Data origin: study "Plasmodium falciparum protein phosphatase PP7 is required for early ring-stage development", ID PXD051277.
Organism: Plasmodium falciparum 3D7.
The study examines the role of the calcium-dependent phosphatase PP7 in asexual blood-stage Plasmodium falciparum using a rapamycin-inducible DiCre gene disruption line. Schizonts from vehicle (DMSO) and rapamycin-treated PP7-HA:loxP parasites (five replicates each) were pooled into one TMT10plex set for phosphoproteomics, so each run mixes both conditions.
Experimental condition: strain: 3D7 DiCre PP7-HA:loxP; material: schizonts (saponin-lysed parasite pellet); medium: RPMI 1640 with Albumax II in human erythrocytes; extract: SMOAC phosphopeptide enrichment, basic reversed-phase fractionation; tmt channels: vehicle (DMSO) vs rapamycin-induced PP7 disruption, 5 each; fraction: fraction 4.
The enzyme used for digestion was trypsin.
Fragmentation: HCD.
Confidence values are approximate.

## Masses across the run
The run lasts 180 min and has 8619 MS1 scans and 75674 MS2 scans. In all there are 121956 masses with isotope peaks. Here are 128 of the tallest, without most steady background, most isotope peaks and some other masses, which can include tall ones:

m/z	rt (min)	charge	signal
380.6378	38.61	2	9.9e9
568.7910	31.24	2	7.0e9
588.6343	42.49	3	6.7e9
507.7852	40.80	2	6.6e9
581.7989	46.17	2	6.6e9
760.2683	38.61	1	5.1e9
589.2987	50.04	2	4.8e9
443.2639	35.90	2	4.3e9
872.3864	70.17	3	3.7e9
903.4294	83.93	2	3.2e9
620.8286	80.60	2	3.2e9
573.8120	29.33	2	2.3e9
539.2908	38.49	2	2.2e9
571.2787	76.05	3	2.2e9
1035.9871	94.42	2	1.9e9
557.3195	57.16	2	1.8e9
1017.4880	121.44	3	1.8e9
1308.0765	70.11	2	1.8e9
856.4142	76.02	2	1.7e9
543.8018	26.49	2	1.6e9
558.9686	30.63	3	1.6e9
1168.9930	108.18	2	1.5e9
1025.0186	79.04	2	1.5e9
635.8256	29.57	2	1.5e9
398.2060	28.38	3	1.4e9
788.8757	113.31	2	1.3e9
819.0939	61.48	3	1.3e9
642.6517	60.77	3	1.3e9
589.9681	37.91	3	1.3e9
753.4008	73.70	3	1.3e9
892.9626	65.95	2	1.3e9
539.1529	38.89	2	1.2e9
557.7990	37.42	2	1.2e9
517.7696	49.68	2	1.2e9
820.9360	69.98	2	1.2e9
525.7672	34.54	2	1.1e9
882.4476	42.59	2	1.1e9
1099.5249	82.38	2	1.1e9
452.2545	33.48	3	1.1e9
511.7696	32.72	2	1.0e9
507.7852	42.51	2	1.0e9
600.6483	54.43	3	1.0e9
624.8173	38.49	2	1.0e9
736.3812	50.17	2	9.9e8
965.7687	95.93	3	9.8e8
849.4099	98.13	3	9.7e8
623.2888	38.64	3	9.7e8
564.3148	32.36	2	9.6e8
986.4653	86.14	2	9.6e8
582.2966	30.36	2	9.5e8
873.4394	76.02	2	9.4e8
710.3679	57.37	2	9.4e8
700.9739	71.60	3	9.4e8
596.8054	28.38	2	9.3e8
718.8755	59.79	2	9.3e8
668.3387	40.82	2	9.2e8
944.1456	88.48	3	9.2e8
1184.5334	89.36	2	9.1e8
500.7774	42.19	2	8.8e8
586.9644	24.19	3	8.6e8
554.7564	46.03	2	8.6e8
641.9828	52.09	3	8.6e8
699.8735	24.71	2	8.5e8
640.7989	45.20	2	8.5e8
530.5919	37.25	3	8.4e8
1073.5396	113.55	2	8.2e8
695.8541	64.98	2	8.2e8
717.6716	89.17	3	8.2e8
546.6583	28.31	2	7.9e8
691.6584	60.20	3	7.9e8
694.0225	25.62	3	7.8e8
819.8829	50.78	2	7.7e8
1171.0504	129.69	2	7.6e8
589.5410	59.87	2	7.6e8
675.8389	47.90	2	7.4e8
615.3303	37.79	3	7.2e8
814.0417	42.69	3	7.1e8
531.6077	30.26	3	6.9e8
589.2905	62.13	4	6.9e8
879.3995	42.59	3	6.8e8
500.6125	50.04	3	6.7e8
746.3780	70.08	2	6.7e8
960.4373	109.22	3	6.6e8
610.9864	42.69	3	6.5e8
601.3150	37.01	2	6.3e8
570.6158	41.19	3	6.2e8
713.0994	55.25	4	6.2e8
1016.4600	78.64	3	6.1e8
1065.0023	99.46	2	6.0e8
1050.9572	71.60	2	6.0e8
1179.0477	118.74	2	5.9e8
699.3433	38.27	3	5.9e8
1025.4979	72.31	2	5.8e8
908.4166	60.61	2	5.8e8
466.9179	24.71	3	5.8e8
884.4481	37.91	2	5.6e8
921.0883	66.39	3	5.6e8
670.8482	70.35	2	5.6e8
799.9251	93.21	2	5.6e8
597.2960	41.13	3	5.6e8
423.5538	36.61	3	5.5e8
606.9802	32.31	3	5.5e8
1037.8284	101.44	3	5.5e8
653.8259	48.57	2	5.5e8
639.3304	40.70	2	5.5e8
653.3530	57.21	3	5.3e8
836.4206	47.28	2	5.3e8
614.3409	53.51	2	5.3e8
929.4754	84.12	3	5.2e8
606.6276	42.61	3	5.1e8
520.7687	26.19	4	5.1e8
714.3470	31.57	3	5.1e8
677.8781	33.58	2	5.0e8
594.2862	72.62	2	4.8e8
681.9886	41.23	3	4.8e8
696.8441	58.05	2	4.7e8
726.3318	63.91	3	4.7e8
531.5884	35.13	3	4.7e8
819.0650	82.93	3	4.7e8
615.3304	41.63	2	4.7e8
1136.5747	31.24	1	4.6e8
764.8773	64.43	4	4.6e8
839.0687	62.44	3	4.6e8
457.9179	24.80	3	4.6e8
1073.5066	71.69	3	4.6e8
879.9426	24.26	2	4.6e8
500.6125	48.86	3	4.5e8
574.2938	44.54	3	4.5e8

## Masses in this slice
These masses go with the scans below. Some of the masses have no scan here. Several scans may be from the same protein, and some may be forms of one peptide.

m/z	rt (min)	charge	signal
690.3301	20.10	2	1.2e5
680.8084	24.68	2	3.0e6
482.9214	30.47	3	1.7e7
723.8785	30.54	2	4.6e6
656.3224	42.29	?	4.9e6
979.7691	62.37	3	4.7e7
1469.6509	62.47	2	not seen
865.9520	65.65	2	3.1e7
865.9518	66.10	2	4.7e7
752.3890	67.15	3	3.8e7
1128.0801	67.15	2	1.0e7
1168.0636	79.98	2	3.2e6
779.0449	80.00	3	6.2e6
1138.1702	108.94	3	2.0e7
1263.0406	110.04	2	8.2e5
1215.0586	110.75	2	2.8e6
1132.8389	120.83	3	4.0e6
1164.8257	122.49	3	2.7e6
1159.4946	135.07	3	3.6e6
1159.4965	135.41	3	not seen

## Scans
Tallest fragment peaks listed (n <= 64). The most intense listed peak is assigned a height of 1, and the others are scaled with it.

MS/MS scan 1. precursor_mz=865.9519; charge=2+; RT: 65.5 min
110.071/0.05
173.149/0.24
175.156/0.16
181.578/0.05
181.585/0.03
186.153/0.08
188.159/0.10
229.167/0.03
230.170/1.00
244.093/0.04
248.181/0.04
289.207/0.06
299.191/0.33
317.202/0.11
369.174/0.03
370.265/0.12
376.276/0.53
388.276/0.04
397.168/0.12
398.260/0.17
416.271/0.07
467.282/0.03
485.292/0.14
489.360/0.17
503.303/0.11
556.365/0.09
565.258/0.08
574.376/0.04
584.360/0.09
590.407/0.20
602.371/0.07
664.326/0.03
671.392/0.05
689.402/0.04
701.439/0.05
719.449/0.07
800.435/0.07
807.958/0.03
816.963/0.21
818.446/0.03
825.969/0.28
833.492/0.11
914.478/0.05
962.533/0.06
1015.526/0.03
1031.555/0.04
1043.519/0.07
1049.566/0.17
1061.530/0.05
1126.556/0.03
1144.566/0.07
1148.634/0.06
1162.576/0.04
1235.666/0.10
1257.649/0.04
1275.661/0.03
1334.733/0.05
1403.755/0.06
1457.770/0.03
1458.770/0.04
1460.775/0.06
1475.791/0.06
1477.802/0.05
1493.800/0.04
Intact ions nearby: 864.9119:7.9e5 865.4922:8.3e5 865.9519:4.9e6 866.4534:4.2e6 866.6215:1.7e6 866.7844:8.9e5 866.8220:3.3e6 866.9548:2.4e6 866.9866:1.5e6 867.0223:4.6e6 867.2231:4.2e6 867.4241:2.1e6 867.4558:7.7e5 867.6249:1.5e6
Ion assignments:
| m/z | ion |
|---|---|
| 230.17 | intact tag |
| 244.09 | int EN |
| 369.17 | a1 |
| 376.28 | y1 |
| 397.17 | b1 |
| 398.26 | b2-H3PO4 |
| 485.29 | b3-H3PO4 |
| 489.36 | y2 |
| 565.26 | b3-H2O |
| 584.36 | b4-H3PO4 |
| 590.41 | y3 |
| 664.33 | b4-H2O |
| 671.39 | b5-H3PO4 |
| 701.44 | y4-H2O |
| 719.45 | y4 |
| 800.44 | b6-H3PO4 |
| 816.96 | parent-H3PO4^2 |
| 833.49 | y5 |
| 914.48 | b7-H3PO4 |
| 962.53 | y6 |
| 1031.56 | y7-H2O |
| 1043.52 | b8-H3PO4 |
| 1049.57 | y7 |
| 1144.57 | b9-H3PO4 |
| 1148.63 | y8 |
| 1235.67 | y9 |
| 1257.65 | b10-H3PO4 |
| 1334.73 | y10 |
Putative peptide: [TMT6plex]-S[Phospho]VSVSENETIK[TMT6plex] - secure, 99%
From: Inner membrane complex protein 1f, putative (PF3D7_1351700, A0A5K1K988)

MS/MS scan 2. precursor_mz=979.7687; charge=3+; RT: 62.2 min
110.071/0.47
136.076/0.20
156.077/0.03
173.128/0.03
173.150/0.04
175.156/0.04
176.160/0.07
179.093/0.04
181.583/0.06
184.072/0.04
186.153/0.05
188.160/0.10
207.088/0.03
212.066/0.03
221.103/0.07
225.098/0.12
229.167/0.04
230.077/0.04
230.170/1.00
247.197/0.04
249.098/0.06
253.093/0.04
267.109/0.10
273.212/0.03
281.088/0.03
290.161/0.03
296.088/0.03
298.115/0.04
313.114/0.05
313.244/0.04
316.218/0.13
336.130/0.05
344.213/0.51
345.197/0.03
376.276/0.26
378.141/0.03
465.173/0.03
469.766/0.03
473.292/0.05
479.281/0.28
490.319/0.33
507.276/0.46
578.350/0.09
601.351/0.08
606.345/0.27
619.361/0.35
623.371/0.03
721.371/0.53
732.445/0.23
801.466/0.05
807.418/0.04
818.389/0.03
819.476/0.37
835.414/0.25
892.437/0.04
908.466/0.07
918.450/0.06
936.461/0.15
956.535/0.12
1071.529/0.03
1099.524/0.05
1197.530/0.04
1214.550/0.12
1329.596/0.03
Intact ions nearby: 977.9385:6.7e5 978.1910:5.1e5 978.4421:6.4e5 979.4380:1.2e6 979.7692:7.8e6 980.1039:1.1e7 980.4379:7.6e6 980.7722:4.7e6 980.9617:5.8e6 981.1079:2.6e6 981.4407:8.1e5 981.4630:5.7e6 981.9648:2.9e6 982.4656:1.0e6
Ion assignments:
| m/z | ion |
|---|---|
| 110.07 | imm. H |
| 136.08 | imm. Y |
| 207.09 | int HS-H2O |
| 225.10 | int HS |
| 230.08 | int DN |
| 230.17 | intact tag |
| 249.10 | int EH-H2O |
| 267.11 | int EH |
| 316.22 | a1 |
| 344.21 | b1 |
| 376.28 | y1 |
| 469.77 | y6-H2O^2 |
| 473.29 | y2-NH3 |
| 479.28 | a2 |
| 490.32 | y2 |
| 507.28 | b2 |
| 578.35 | a3 |
| 601.35 | y3-H2O |
| 606.35 | b3 |
| 619.36 | y3 |
| 721.37 | b4 |
| 732.45 | y4 |
| 801.47 | y5-H2O |
| 807.42 | a5 |
| 818.39 | b5-NH3 |
| 819.48 | y5 |
| 835.41 | b5 |
| 908.47 | a6 |
| 918.45 | b6-H2O |
| 936.46 | b6 |
| 956.54 | y6 |
| 1071.53 | a7 |
| 1099.52 | b7 |
| 1197.53 | b8-NH3 |
| 1214.55 | b8 |
Putative peptide: [TMT6plex]-NYVDNTYDNNS[Phospho]NEEHSIENK[TMT6plex] - probable, 95% / [TMT6plex]-NYVDNTYDNNSNEEHS[Phospho]IENK[TMT6plex] - outside chance, 5%
From: Inner membrane complex protein 1f, putative (PF3D7_1351700, A0A5K1K988)

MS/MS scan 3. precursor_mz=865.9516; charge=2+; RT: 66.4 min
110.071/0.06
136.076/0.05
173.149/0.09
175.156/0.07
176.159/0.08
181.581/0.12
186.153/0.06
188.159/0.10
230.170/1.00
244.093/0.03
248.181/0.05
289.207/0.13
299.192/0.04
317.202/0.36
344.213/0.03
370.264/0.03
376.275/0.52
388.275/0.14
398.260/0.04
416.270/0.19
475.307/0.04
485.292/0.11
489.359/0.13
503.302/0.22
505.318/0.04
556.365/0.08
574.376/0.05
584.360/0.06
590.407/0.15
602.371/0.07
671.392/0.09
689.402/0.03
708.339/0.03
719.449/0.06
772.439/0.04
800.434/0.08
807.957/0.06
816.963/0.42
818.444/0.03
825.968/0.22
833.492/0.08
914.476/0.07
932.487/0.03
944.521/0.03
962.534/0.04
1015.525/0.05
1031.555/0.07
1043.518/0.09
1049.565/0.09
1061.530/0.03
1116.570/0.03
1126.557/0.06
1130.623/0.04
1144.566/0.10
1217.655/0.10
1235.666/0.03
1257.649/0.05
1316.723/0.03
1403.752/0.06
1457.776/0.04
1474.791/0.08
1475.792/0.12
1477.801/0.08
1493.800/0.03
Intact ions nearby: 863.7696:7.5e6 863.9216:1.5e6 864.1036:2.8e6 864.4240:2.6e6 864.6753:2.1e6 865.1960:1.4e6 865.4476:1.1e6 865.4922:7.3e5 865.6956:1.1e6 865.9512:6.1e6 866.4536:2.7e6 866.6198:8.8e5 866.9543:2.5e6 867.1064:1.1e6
The same precursor as scan 1. A modification may sit on another residue here, which would move the fragments between the two sites. The peaks in common include that scan's y1, y2, y3, y4, y5 and y6.
Ion assignments:
| m/z | ion |
|---|---|
| 230.17 | intact tag |
| 244.09 | int EN |
| 289.21 | a1 |
| 317.20 | b1 |
| 376.28 | y1 |
| 388.28 | a2 |
| 398.26 | b2-H2O |
| 416.27 | b2 |
| 475.31 | a3 |
| 485.29 | b3-H2O |
| 489.36 | y2 |
| 503.30 | b3 |
| 574.38 | a4 |
| 584.36 | b4-H2O |
| 590.41 | y3 |
| 602.37 | b4 |
| 671.39 | b5-H3PO4 |
| 719.45 | y4 |
| 800.43 | b6-H3PO4 |
| 816.96 | parent-H3PO4^2 |
| 833.49 | y5 |
| 914.48 | b7-H3PO4 |
| 944.52 | y6-H2O |
| 962.53 | y6 |
| 1031.56 | y7-H3PO4 |
| 1043.52 | b8-H3PO4 |
| 1130.62 | y8-H3PO4 |
| 1144.57 | b9-H3PO4 |
| 1217.66 | y9-H3PO4 |
| 1257.65 | b10-H3PO4 |
| 1316.72 | y10-H3PO4 |
Putative peptide: [TMT6plex]-SVSVS[Phospho]ENETIK[TMT6plex] - secure, 99%
From: Inner membrane complex protein 1f, putative (PF3D7_1351700, A0A5K1K988)

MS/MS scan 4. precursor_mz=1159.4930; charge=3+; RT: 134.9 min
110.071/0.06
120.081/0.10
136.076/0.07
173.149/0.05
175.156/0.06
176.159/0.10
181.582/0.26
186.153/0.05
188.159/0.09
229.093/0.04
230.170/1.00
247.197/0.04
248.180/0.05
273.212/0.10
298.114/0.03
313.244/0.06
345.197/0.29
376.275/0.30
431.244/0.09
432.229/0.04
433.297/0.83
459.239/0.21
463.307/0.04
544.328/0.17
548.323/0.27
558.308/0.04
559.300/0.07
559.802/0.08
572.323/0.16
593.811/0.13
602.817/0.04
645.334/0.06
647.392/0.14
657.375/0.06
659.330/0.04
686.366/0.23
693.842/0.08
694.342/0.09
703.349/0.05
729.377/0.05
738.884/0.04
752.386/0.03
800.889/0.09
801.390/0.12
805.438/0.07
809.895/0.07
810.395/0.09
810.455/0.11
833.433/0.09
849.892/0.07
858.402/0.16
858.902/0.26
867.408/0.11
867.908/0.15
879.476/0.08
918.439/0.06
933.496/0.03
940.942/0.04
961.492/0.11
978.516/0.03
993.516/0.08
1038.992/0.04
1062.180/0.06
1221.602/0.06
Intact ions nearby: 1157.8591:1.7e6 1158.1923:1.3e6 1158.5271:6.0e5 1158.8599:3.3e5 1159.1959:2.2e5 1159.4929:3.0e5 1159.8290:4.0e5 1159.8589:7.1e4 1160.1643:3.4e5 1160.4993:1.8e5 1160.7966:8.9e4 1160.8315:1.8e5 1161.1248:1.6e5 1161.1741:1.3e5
Ion assignments:
| m/z | ion |
|---|---|
| 120.08 | imm. F |
| 136.08 | imm. Y |
| 229.09 | int NN |
| 230.17 | intact tag |
| 345.20 | b1 |
| 376.28 | y1 |
| 431.24 | a2 |
| 433.30 | y2 |
| 459.24 | b2 |
| 544.33 | a3 |
| 548.32 | y3 |
| 559.30 | b7^2 |
| 559.80 | b7^2 iso1 |
| 572.32 | b3 |
| 593.81 | b8-H3PO4^2 |
| 647.39 | y4 |
| 659.33 | b9-H3PO4^2 |
| 686.37 | b4 |
| 805.44 | a5 |
| 810.46 | y5 |
| 833.43 | b5 |
| 879.48 | y6-H3PO4 |
| 933.50 | a6 |
| 961.49 | b6 |
| 993.52 | y7-H3PO4 |
| 1221.60 | y9-H3PO4 |
Putative peptide: [TMT6plex]-DNINFQRS[Phospho]MS[Phospho]VDDFVNNNS[Phospho]YVDGK[TMT6plex] - probable, 95%
From: Inner membrane complex protein 1f, putative (PF3D7_1351700, A0A5K1K988)

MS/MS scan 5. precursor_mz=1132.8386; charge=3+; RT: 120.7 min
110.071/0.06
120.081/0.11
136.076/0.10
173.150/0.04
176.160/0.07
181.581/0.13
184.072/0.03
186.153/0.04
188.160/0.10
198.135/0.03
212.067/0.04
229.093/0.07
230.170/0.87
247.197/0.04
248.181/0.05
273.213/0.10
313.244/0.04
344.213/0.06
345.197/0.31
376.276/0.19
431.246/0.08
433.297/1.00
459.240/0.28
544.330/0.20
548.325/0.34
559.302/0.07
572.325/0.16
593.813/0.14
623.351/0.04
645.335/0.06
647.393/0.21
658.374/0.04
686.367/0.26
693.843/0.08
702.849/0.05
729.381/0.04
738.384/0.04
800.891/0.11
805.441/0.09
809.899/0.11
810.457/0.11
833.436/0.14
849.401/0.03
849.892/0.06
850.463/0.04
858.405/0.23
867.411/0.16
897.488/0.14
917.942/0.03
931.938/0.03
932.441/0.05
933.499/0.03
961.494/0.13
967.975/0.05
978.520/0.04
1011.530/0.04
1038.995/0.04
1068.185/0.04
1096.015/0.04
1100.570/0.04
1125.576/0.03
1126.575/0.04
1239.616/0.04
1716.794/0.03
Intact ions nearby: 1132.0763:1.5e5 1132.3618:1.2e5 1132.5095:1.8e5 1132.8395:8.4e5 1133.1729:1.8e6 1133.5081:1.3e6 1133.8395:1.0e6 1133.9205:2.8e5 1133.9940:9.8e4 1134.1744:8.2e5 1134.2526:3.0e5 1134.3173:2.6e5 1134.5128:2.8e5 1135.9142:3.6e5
Against scan 4, this peptide measures about 79.96 Da lighter. Recurring here: that scan's b5, b6, b7^2, y1, y2, y3, y4 and y5.
Ion assignments:
| m/z | ion |
|---|---|
| 120.08 | imm. F |
| 136.08 | imm. Y |
| 229.09 | int NN |
| 230.17 | intact tag |
| 345.20 | b1 |
| 376.28 | y1 |
| 431.25 | a2 |
| 433.30 | y2 |
| 459.24 | b2 |
| 544.33 | a3 |
| 548.33 | y3 |
| 559.30 | b7^2 |
| 572.33 | b3 |
| 593.81 | b8-H3PO4^2 |
| 647.39 | y4 |
| 658.37 | a4 |
| 686.37 | b4 |
| 800.89 | y12^2 |
| 805.44 | a5 |
| 810.46 | y5 |
| 833.44 | b5 |
| 849.40 | y13-H2O^2 |
| 858.41 | y13^2 |
| 897.49 | y6 |
| 933.50 | a6 |
| 961.49 | b6 |
| 1011.53 | y7 |
| 1100.57 | b7-NH3 |
| 1125.58 | y8 |
| 1126.58 | y8 iso1 |
| 1239.62 | y9 |
Putative peptide: [TMT6plex]-DNINFQRS[Phospho]MS[Phospho]VDDFVNNNSYVDGK[TMT6plex] - probable, 90% / [TMT6plex]-DNINFQRS[Phospho]MSVDDFVNNNS[Phospho]YVDGK[TMT6plex] - outside chance, 10%
From: Inner membrane complex protein 1f, putative (PF3D7_1351700, A0A5K1K988)

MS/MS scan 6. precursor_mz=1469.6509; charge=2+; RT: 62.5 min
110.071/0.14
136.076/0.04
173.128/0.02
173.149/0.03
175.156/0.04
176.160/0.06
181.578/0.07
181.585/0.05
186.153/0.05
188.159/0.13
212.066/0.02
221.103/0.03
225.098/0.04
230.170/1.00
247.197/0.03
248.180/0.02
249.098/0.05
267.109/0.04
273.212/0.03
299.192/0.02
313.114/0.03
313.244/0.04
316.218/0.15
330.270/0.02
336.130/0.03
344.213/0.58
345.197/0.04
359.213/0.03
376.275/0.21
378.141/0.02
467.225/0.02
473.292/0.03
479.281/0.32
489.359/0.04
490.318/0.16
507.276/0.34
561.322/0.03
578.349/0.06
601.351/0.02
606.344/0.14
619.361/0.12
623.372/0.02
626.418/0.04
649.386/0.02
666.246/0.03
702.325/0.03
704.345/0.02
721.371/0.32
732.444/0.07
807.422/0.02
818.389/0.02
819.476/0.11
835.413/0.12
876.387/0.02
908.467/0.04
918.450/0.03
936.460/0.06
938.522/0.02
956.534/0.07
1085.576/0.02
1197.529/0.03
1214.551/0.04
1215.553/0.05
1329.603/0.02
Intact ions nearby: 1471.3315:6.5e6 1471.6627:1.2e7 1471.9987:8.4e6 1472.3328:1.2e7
Ion assignments:
| m/z | ion |
|---|---|
| 110.07 | imm. H |
| 136.08 | imm. Y |
| 225.10 | int HS |
| 230.17 | intact tag |
| 249.10 | int EH-H2O |
| 267.11 | int EH |
| 316.22 | a1 |
| 344.21 | b1 |
| 376.28 | y1 |
| 467.23 | int EHSI |
| 473.29 | y2-NH3 |
| 479.28 | a2 |
| 490.32 | y2 |
| 507.28 | b2 |
| 578.35 | a3 |
| 601.35 | y3-H2O |
| 606.34 | b3 |
| 619.36 | y3 |
| 704.35 | b4-NH3 |
| 721.37 | b4 |
| 732.44 | y4 |
| 807.42 | a5 |
| 818.39 | b5-NH3 |
| 819.48 | y5 |
| 835.41 | b5 |
| 908.47 | a6 |
| 918.45 | b6-H2O |
| 936.46 | b6 |
| 938.52 | y6-H2O |
| 956.53 | y6 |
| 1085.58 | y7 |
| 1197.53 | b8-NH3 |
| 1214.55 | b8 |
| 1215.55 | b8 iso1 |
Putative peptide: [TMT6plex]-NYVDNTYDNNS[Phospho]NEEHSIENK[TMT6plex] picked at isotope +1 - probable, 95%
From: Inner membrane complex protein 1f, putative (PF3D7_1351700, A0A5K1K988)

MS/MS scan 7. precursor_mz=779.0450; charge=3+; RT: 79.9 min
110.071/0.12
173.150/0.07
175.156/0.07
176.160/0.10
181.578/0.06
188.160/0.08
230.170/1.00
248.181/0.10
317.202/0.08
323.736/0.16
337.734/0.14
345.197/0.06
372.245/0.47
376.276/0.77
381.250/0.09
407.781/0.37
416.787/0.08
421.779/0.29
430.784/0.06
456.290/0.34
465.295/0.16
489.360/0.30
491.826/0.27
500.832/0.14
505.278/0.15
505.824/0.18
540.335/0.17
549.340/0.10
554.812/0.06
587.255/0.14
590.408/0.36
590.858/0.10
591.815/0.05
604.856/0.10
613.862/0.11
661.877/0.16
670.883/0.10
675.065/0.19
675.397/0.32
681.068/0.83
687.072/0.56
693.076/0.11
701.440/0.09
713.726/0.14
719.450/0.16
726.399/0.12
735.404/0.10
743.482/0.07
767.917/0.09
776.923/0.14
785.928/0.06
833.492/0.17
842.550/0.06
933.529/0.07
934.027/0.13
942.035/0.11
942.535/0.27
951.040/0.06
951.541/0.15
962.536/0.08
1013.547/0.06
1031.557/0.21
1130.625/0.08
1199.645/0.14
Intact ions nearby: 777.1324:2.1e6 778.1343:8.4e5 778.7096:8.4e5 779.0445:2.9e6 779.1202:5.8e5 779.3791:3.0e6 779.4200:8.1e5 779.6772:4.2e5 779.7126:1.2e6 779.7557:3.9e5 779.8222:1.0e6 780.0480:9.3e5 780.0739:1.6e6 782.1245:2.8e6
Against scan 1, the neutral mass is about 604.22 Da heavier. The peaks in common include scan 1's y1, y2, y3, y4, y5 and y6.
Ion assignments:
| m/z | ion |
|---|---|
| 230.17 | intact tag |
| 317.20 | b1 |
| 337.73 | b2^2 |
| 372.25 | b3-H3PO4^2 |
| 376.28 | y1 |
| 421.78 | b4-H3PO4^2 |
| 489.36 | y2 |
| 505.28 | b5-H3PO4^2 |
| 554.81 | b6-H3PO4^2 |
| 590.41 | y3 |
| 701.44 | y4-H2O |
| 719.45 | y4 |
| 743.48 | b3-H3PO4 |
| 833.49 | y5 |
| 842.55 | b4-H3PO4 |
| 962.54 | y6 |
| 1031.56 | y7-H3PO4 |
| 1130.63 | y8-H3PO4 |
Putative peptide: [TMT6plex]-SK[TMT6plex]S[Phospho]VS[Phospho]VS[Phospho]ENETIK[TMT6plex] - secure, 98%
From: Inner membrane complex protein 1f, putative (PF3D7_1351700, A0A5K1K988)

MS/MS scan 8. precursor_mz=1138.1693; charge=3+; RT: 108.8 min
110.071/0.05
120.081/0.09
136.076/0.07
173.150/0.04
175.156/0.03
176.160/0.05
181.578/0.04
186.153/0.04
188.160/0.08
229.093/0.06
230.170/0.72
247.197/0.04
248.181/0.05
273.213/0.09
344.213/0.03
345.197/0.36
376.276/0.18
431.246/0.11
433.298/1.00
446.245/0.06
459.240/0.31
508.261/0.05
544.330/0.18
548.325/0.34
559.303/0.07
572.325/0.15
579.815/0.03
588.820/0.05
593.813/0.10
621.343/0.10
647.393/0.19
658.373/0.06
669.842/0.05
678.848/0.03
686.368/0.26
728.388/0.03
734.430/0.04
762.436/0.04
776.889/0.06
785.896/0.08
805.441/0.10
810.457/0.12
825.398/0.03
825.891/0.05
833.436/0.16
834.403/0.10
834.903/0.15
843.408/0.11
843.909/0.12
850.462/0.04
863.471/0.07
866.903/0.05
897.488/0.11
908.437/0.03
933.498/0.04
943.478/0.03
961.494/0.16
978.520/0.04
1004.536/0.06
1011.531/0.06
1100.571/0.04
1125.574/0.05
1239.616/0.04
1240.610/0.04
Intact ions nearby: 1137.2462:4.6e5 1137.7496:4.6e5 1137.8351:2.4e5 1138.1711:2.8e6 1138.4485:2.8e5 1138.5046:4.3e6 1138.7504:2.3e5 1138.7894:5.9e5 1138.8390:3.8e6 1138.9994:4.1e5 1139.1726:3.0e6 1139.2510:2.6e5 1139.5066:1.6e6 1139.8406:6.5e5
Against scan 5, the neutral mass is about 15.99 Da heavier. Shared peaks include scan 5's y2, y3, y4, y5, y6, y7, y8 and y9.
Ion assignments:
| m/z | ion |
|---|---|
| 120.08 | imm. F |
| 136.08 | imm. Y |
| 229.09 | int NN |
| 230.17 | intact tag |
| 345.20 | b1 |
| 376.28 | y1 |
| 431.25 | a2 |
| 433.30 | y2 |
| 459.24 | b2 |
| 544.33 | a3 |
| 548.33 | y3 |
| 559.30 | b7^2 |
| 572.33 | b3 |
| 593.81 | b8-H3PO4^2 |
| 647.39 | y4 |
| 658.37 | a4 |
| 669.84 | y10^2 |
| 686.37 | b4 |
| 805.44 | a5 |
| 810.46 | y5 |
| 833.44 | b5 |
| 897.49 | y6 |
| 933.50 | a6 |
| 943.48 | b6-H2O |
| 961.49 | b6 |
| 1011.53 | y7 |
| 1100.57 | b7-NH3 |
| 1125.57 | y8 |
| 1239.62 | y9 |
| 1240.61 | y9 iso1 |
Putative peptide: [TMT6plex]-DNINFQRS[Phospho]M[Oxidation]S[Phospho]VDDFVNNNSYVDGK[TMT6plex] - secure, 99%
From: Inner membrane complex protein 1f, putative (PF3D7_1351700, A0A5K1K988)

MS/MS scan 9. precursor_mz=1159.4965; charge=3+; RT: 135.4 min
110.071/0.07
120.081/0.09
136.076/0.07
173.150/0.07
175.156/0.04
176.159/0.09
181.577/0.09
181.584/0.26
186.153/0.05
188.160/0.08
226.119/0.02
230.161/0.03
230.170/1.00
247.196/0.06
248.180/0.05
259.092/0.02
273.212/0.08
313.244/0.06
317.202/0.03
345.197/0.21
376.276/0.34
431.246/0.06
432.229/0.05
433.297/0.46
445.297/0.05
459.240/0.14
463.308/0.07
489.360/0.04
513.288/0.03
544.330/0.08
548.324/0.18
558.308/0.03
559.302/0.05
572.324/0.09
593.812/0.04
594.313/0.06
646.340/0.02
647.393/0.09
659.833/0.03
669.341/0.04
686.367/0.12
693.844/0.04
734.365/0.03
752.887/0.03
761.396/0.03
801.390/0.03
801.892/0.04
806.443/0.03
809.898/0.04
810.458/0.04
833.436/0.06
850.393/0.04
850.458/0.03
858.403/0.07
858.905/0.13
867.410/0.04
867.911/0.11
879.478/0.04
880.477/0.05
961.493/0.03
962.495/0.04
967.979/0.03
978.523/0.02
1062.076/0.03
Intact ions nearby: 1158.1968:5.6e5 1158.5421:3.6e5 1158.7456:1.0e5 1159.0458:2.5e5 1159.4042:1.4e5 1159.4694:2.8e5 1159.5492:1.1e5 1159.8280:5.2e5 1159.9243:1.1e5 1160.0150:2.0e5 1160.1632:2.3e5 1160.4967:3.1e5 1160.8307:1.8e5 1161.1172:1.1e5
The same precursor as scan 4. The peaks in common include that scan's b5, b6, b7^2, y1, y2, y3, y4 and y5.
Ion assignments:
| m/z | ion |
|---|---|
| 120.08 | imm. F |
| 136.08 | imm. Y |
| 230.17 | intact tag |
| 317.20 | a1 |
| 345.20 | b1 |
| 376.28 | y1 |
| 431.25 | a2 |
| 433.30 | y2 |
| 459.24 | b2 |
| 544.33 | a3 |
| 548.32 | y3 |
| 559.30 | b7^2 |
| 572.32 | b3 |
| 593.81 | b8-H3PO4^2 |
| 594.31 | b8-H3PO4^2 iso1 |
| 647.39 | y4 |
| 669.34 | b4-NH3 |
| 686.37 | b4 |
| 810.46 | y5 |
| 833.44 | b5 |
| 879.48 | y6-H3PO4 |
| 880.48 | y6-H3PO4 iso1 |
| 961.49 | b6 |
Putative peptide: [TMT6plex]-DNINFQRS[Phospho]MS[Phospho]VDDFVNNNS[Phospho]YVDGK[TMT6plex] - uncertain, 60% / [TMT6plex]-DNINFQRS[Phospho]MSVDDFVNNNS[Phospho]Y[Phospho]VDGK[TMT6plex] - outside chance, 35%
From: Inner membrane complex protein 1f, putative (PF3D7_1351700, A0A5K1K988)

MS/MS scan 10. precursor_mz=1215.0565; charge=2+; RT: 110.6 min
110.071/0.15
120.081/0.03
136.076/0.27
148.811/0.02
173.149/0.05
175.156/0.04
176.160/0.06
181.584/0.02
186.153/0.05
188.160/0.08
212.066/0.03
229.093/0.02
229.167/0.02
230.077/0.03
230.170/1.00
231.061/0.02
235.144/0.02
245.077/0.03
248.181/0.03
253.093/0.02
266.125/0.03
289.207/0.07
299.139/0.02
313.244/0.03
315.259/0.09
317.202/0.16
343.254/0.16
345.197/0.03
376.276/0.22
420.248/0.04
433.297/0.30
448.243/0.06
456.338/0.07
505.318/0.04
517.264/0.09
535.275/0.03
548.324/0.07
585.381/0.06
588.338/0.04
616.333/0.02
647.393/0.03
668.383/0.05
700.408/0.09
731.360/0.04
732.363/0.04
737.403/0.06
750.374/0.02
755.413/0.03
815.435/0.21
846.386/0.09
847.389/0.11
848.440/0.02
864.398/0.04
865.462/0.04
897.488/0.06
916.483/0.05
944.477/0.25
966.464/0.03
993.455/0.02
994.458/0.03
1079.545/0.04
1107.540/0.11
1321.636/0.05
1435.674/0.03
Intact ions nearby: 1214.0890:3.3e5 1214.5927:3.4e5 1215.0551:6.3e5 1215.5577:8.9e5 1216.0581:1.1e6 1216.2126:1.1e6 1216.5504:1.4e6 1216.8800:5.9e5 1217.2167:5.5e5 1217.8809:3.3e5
Compared with scan 5, the neutral mass is about 967.40 Da lighter. Shared peaks include scan 5's y1, y2, y3, y4 and y6.
Ion assignments:
| m/z | ion |
|---|---|
| 120.08 | imm. F |
| 136.08 | imm. Y |
| 230.17 | intact tag |
| 289.21 | a1 |
| 317.20 | b1 |
| 376.28 | y1 |
| 420.25 | a2 |
| 433.30 | y2 |
| 448.24 | b2 |
| 517.26 | b3-H3PO4 |
| 548.32 | y3 |
| 616.33 | b4-H3PO4 |
| 647.39 | y4 |
| 731.36 | b5-H3PO4 |
| 846.39 | b6-H3PO4 |
| 897.49 | y6 |
| 993.46 | b7-H3PO4 |
Putative peptide: [TMT6plex]-SMS[Phospho]VDDFVNNNSYVDGK[TMT6plex] - probable, 90%
From: Inner membrane complex protein 1f, putative (PF3D7_1351700, A0A5K1K988)

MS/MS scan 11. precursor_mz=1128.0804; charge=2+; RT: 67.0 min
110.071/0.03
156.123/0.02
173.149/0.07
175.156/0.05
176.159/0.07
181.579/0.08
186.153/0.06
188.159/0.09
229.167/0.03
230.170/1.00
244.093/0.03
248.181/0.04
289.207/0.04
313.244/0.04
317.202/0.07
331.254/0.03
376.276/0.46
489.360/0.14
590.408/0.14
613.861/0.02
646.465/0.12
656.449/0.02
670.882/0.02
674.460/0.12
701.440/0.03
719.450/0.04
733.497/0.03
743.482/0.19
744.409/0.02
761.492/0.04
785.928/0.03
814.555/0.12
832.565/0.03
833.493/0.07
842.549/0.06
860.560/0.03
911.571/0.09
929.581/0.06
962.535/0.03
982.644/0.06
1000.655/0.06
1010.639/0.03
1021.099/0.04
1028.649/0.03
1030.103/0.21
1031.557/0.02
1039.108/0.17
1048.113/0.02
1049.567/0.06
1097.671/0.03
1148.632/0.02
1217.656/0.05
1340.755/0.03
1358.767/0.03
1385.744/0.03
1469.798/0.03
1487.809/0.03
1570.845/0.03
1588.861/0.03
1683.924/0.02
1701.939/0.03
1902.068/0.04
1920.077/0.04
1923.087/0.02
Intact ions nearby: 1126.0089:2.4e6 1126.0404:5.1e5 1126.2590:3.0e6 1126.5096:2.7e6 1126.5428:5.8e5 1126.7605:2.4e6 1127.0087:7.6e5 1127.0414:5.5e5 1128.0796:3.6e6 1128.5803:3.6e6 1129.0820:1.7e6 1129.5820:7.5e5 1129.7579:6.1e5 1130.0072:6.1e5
Against scan 7, this peptide measures about 79.97 Da lighter. Recurring here: that scan's b1, y1, y2, y3, y4, y5 and y6.
Ion assignments:
| m/z | ion |
|---|---|
| 230.17 | intact tag |
| 289.21 | a1 |
| 317.20 | b1 |
| 376.28 | y1 |
| 489.36 | y2 |
| 590.41 | y3 |
| 646.47 | a2 |
| 656.45 | b2-H2O |
| 674.46 | b2 |
| 701.44 | y4-H2O |
| 719.45 | y4 |
| 733.50 | a3 |
| 743.48 | b3-H2O |
| 761.49 | b3 |
| 832.57 | a4 |
| 833.49 | y5 |
| 842.55 | b4-H2O |
| 860.56 | b4 |
| 929.58 | b5-H3PO4 |
| 962.54 | y6 |
| 1028.65 | b6-H3PO4 |
| 1031.56 | y7-H3PO4 |
Putative peptide: [TMT6plex]-SK[TMT6plex]SVS[Phospho]VS[Phospho]ENETIK[TMT6plex] - probable, 85% / [TMT6plex]-SK[TMT6plex]S[Phospho]VSVS[Phospho]ENETIK[TMT6plex] - outside chance, 10% / [TMT6plex]-SK[TMT6plex]S[Phospho]VS[Phospho]VSENETIK[TMT6plex] - outside chance, 5%
From: Inner membrane complex protein 1f, putative (PF3D7_1351700, A0A5K1K988)

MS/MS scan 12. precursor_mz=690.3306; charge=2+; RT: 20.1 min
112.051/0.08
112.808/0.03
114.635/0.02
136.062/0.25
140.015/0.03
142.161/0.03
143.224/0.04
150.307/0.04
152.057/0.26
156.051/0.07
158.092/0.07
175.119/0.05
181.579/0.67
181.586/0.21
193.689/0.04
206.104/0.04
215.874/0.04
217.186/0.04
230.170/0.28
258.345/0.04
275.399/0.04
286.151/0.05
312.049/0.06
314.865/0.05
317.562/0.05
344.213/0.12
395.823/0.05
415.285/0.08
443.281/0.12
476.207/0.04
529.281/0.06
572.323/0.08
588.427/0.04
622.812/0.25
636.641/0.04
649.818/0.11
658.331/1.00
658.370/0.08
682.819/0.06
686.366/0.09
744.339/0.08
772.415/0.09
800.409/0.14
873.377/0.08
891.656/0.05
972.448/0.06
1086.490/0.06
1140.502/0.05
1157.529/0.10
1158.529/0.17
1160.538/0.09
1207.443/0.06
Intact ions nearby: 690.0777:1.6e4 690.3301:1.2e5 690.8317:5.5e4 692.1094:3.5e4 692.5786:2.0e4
Ion assignments:
| m/z | ion |
|---|---|
| 158.09 | y1-NH3 |
| 175.12 | y1 |
| 230.17 | intact tag |
| 344.21 | b1 |
| 415.29 | a2 |
| 443.28 | b2 |
| 572.32 | b3 |
| 658.33 | parent-CH4SO^2 |
| 658.37 | a4 |
| 686.37 | b4 |
| 744.34 | y7-CH4SO |
| 772.42 | a5 |
| 800.41 | b5 |
| 873.38 | y8-CH4SO |
| 972.45 | y9-CH4SO |
Putative peptide: [TMT6plex]-NVENNM[Oxidation]NSGR - probable, 90%
From: Inner membrane complex protein 1f, putative (PF3D7_1351700, A0A5K1K988)

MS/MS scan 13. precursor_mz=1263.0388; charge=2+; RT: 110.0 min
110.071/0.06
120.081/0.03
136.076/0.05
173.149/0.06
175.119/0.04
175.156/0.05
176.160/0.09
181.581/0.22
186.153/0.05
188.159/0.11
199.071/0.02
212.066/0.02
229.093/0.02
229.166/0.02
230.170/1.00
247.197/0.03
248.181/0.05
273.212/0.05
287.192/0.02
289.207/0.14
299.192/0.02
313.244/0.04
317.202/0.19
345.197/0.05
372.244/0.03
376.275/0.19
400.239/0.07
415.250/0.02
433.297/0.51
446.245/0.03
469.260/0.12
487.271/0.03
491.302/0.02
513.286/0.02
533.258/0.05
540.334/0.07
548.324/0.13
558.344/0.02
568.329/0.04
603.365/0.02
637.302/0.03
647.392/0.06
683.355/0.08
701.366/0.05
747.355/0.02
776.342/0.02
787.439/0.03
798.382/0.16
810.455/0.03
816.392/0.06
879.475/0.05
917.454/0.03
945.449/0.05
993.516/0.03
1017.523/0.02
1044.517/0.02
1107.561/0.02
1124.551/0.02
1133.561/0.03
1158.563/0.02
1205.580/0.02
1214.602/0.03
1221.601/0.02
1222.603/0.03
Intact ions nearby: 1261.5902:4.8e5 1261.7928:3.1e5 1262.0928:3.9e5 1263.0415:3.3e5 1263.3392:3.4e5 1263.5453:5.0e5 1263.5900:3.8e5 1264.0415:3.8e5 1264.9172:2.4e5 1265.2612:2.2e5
Against scan 10, this peptide measures about 95.96 Da heavier. Recurring here: scan 10's b1, y1, y2, y3 and y4.
Ion assignments:
| m/z | ion |
|---|---|
| 120.08 | imm. F |
| 136.08 | imm. Y |
| 230.17 | intact tag |
| 289.21 | a1 |
| 317.20 | b1 |
| 376.28 | y1 |
| 400.24 | b2-CH4SO |
| 433.30 | y2 |
| 533.26 | b3-H3PO4 |
| 548.32 | y3 |
| 647.39 | y4 |
| 747.36 | b5-H3PO4 |
| 810.46 | y5 |
| 879.48 | y6-H3PO4 |
| 993.52 | y7-H3PO4 |
| 1107.56 | y8-H3PO4 |
| 1221.60 | y9-H3PO4 |
| 1222.60 | y9-H3PO4 iso1 |
Putative peptide: [TMT6plex]-SM[Oxidation]S[Phospho]VDDFVNNNS[Phospho]YVDGK[TMT6plex] - probable, 85% / [TMT6plex]-S[Phospho]M[Oxidation]SVDDFVNNNS[Phospho]YVDGK[TMT6plex] - outside chance, 10%
From: Inner membrane complex protein 1f, putative (PF3D7_1351700, A0A5K1K988)

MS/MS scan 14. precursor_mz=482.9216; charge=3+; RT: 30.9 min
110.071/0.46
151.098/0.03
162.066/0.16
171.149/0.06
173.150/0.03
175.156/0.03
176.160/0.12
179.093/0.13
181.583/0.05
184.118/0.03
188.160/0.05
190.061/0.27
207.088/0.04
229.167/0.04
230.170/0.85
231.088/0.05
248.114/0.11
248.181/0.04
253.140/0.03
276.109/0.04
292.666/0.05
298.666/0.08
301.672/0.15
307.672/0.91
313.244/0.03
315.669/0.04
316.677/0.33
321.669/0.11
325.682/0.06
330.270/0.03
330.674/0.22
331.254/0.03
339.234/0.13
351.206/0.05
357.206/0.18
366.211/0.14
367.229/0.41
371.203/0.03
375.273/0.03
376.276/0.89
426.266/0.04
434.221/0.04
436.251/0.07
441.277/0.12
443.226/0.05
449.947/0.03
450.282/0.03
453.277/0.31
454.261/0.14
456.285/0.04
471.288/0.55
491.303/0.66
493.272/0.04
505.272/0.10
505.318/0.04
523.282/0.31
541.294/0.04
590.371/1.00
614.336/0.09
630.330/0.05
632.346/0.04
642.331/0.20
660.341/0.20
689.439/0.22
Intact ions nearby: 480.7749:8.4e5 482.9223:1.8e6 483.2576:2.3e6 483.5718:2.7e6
Ion assignments:
| m/z | ion |
|---|---|
| 110.07 | imm. H |
| 184.12 | b1^2 |
| 230.17 | intact tag |
| 330.67 | b4-H3PO4^2 |
| 339.23 | a1 |
| 367.23 | b1 |
| 376.28 | y1 |
| 426.27 | a2 |
| 436.25 | b2-H2O |
| 454.26 | b2 |
| 491.30 | y2 |
| 523.28 | b3-H3PO4 |
| 590.37 | y3 |
| 660.34 | b4-H3PO4 |
| 689.44 | y4 |
Putative peptide: [TMT6plex]-HSS[Phospho]HVVDK[TMT6plex] - probable, 90% / [TMT6plex]-HS[Phospho]SHVVDK[TMT6plex] - outside chance, 5%
From: Inner membrane complex protein 1f, putative (PF3D7_1351700, A0A5K1K988)

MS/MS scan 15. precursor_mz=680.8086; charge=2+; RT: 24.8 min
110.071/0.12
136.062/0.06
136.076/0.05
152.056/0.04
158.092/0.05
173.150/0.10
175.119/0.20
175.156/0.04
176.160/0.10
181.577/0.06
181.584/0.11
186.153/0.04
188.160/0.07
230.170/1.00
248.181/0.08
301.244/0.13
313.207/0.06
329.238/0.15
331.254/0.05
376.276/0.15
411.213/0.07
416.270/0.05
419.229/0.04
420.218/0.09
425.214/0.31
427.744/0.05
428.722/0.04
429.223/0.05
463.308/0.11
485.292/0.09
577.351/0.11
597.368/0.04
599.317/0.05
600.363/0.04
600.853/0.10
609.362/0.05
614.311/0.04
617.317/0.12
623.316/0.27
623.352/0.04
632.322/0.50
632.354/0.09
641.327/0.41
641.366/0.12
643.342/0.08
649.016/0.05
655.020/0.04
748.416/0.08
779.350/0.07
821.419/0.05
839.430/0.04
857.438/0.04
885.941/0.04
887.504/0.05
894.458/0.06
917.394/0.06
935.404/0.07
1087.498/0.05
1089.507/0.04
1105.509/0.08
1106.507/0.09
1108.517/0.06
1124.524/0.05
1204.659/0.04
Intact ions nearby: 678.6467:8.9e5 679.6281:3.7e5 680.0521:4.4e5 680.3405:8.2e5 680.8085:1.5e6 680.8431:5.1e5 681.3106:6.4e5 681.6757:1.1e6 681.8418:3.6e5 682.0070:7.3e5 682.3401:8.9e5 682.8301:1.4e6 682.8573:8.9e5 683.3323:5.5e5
Ion assignments:
| m/z | ion |
|---|---|
| 110.07 | imm. H |
| 136.08 | imm. Y |
| 158.09 | y1-NH3 |
| 175.12 | y1 |
| 230.17 | intact tag |
| 301.24 | a1 |
| 329.24 | b1 |
| 416.27 | b2 |
| 425.21 | y3 |
| 485.29 | b3-H3PO4 |
Putative peptide: [TMT6plex]-VSS[Phospho]HTDYSR - favoured, 65% / [TMT6plex]-VSSHT[Phospho]DYSR - outside chance, 25%
From: Inner membrane complex protein 1f, putative (PF3D7_1351700, A0A5K1K988)

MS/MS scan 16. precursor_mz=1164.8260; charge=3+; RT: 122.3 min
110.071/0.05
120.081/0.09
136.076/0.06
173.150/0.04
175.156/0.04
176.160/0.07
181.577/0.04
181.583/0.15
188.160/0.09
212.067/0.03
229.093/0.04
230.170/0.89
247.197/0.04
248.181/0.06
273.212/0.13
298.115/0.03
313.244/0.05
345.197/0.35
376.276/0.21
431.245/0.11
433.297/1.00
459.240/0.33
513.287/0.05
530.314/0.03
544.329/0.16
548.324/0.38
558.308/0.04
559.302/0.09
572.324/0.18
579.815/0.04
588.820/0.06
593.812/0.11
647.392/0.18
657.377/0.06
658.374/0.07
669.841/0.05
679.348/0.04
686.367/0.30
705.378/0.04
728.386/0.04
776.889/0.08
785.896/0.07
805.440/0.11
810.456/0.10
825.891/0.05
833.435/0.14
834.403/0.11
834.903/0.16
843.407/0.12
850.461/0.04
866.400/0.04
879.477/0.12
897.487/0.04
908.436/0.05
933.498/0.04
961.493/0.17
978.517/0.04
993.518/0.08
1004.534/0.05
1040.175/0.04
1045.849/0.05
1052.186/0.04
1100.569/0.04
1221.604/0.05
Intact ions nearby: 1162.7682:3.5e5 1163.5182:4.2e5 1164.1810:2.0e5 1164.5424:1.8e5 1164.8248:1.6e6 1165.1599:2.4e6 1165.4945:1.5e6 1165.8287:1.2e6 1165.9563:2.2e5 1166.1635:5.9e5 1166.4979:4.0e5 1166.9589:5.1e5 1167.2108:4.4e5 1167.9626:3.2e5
Ion assignments: no assignments
Putative peptide: not identified

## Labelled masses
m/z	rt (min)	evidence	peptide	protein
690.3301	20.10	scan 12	[TMT6plex]-NVENNM[Oxidation]NSGR	Inner membrane complex protein 1f, putative (A0A5K1K988)
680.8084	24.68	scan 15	[TMT6plex]-VSS[Phospho]HTDYSR (site uncertain)	Inner membrane complex protein 1f, putative (A0A5K1K988)
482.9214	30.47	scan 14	[TMT6plex]-HSS[Phospho]HVVDK[TMT6plex] (site uncertain)	Inner membrane complex protein 1f, putative (A0A5K1K988)
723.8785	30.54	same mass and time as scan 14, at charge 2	[TMT6plex]-HSS[Phospho]HVVDK[TMT6plex] (site uncertain)	Inner membrane complex protein 1f, putative (A0A5K1K988)
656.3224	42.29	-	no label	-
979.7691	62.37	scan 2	[TMT6plex]-NYVDNTYDNNS[Phospho]NEEHSIENK[TMT6plex] (site uncertain)	Inner membrane complex protein 1f, putative (A0A5K1K988)
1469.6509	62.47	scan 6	[TMT6plex]-NYVDNTYDNNS[Phospho]NEEHSIENK[TMT6plex] picked at isotope +1	Inner membrane complex protein 1f, putative (A0A5K1K988)
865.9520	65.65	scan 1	[TMT6plex]-S[Phospho]VSVSENETIK[TMT6plex]	Inner membrane complex protein 1f, putative (A0A5K1K988)
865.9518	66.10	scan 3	[TMT6plex]-SVSVS[Phospho]ENETIK[TMT6plex]	Inner membrane complex protein 1f, putative (A0A5K1K988)
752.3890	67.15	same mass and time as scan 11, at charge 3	[TMT6plex]-SK[TMT6plex]SVS[Phospho]VS[Phospho]ENETIK[TMT6plex] (site uncertain)	Inner membrane complex protein 1f, putative (A0A5K1K988)
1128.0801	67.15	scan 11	[TMT6plex]-SK[TMT6plex]SVS[Phospho]VS[Phospho]ENETIK[TMT6plex] (site uncertain)	Inner membrane complex protein 1f, putative (A0A5K1K988)
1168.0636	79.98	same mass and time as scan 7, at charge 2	[TMT6plex]-SK[TMT6plex]S[Phospho]VS[Phospho]VS[Phospho]ENETIK[TMT6plex]	Inner membrane complex protein 1f, putative (A0A5K1K988)
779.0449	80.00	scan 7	[TMT6plex]-SK[TMT6plex]S[Phospho]VS[Phospho]VS[Phospho]ENETIK[TMT6plex]	Inner membrane complex protein 1f, putative (A0A5K1K988)
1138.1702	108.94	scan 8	[TMT6plex]-DNINFQRS[Phospho]M[Oxidation]S[Phospho]VDDFVNNNSYVDGK[TMT6plex]	Inner membrane complex protein 1f, putative (A0A5K1K988)
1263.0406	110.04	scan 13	[TMT6plex]-SM[Oxidation]S[Phospho]VDDFVNNNS[Phospho]YVDGK[TMT6plex] (site uncertain)	Inner membrane complex protein 1f, putative (A0A5K1K988)
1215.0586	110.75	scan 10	[TMT6plex]-SMS[Phospho]VDDFVNNNSYVDGK[TMT6plex]	Inner membrane complex protein 1f, putative (A0A5K1K988)
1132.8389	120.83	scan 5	[TMT6plex]-DNINFQRS[Phospho]MS[Phospho]VDDFVNNNSYVDGK[TMT6plex] (site uncertain)	Inner membrane complex protein 1f, putative (A0A5K1K988)
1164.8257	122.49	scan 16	no label	-
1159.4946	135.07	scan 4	[TMT6plex]-DNINFQRS[Phospho]MS[Phospho]VDDFVNNNS[Phospho]YVDGK[TMT6plex]	Inner membrane complex protein 1f, putative (A0A5K1K988)
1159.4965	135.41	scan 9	[TMT6plex]-DNINFQRS[Phospho]MS[Phospho]VDDFVNNNS[Phospho]YVDGK[TMT6plex] (site uncertain)	Inner membrane complex protein 1f, putative (A0A5K1K988)

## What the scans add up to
- Scans 1, 2, 3, 4, 5, 6, 7, 8, 9, 10, 11, 12, 13, 14 and 15: 8 peptides of Inner membrane complex protein 1f, putative (PF3D7_1351700, A0A5K1K988). These scans cover residues 514-533, 538-550, 562-570, 573-580, 842-851 and 879-902 of its 1318 residues.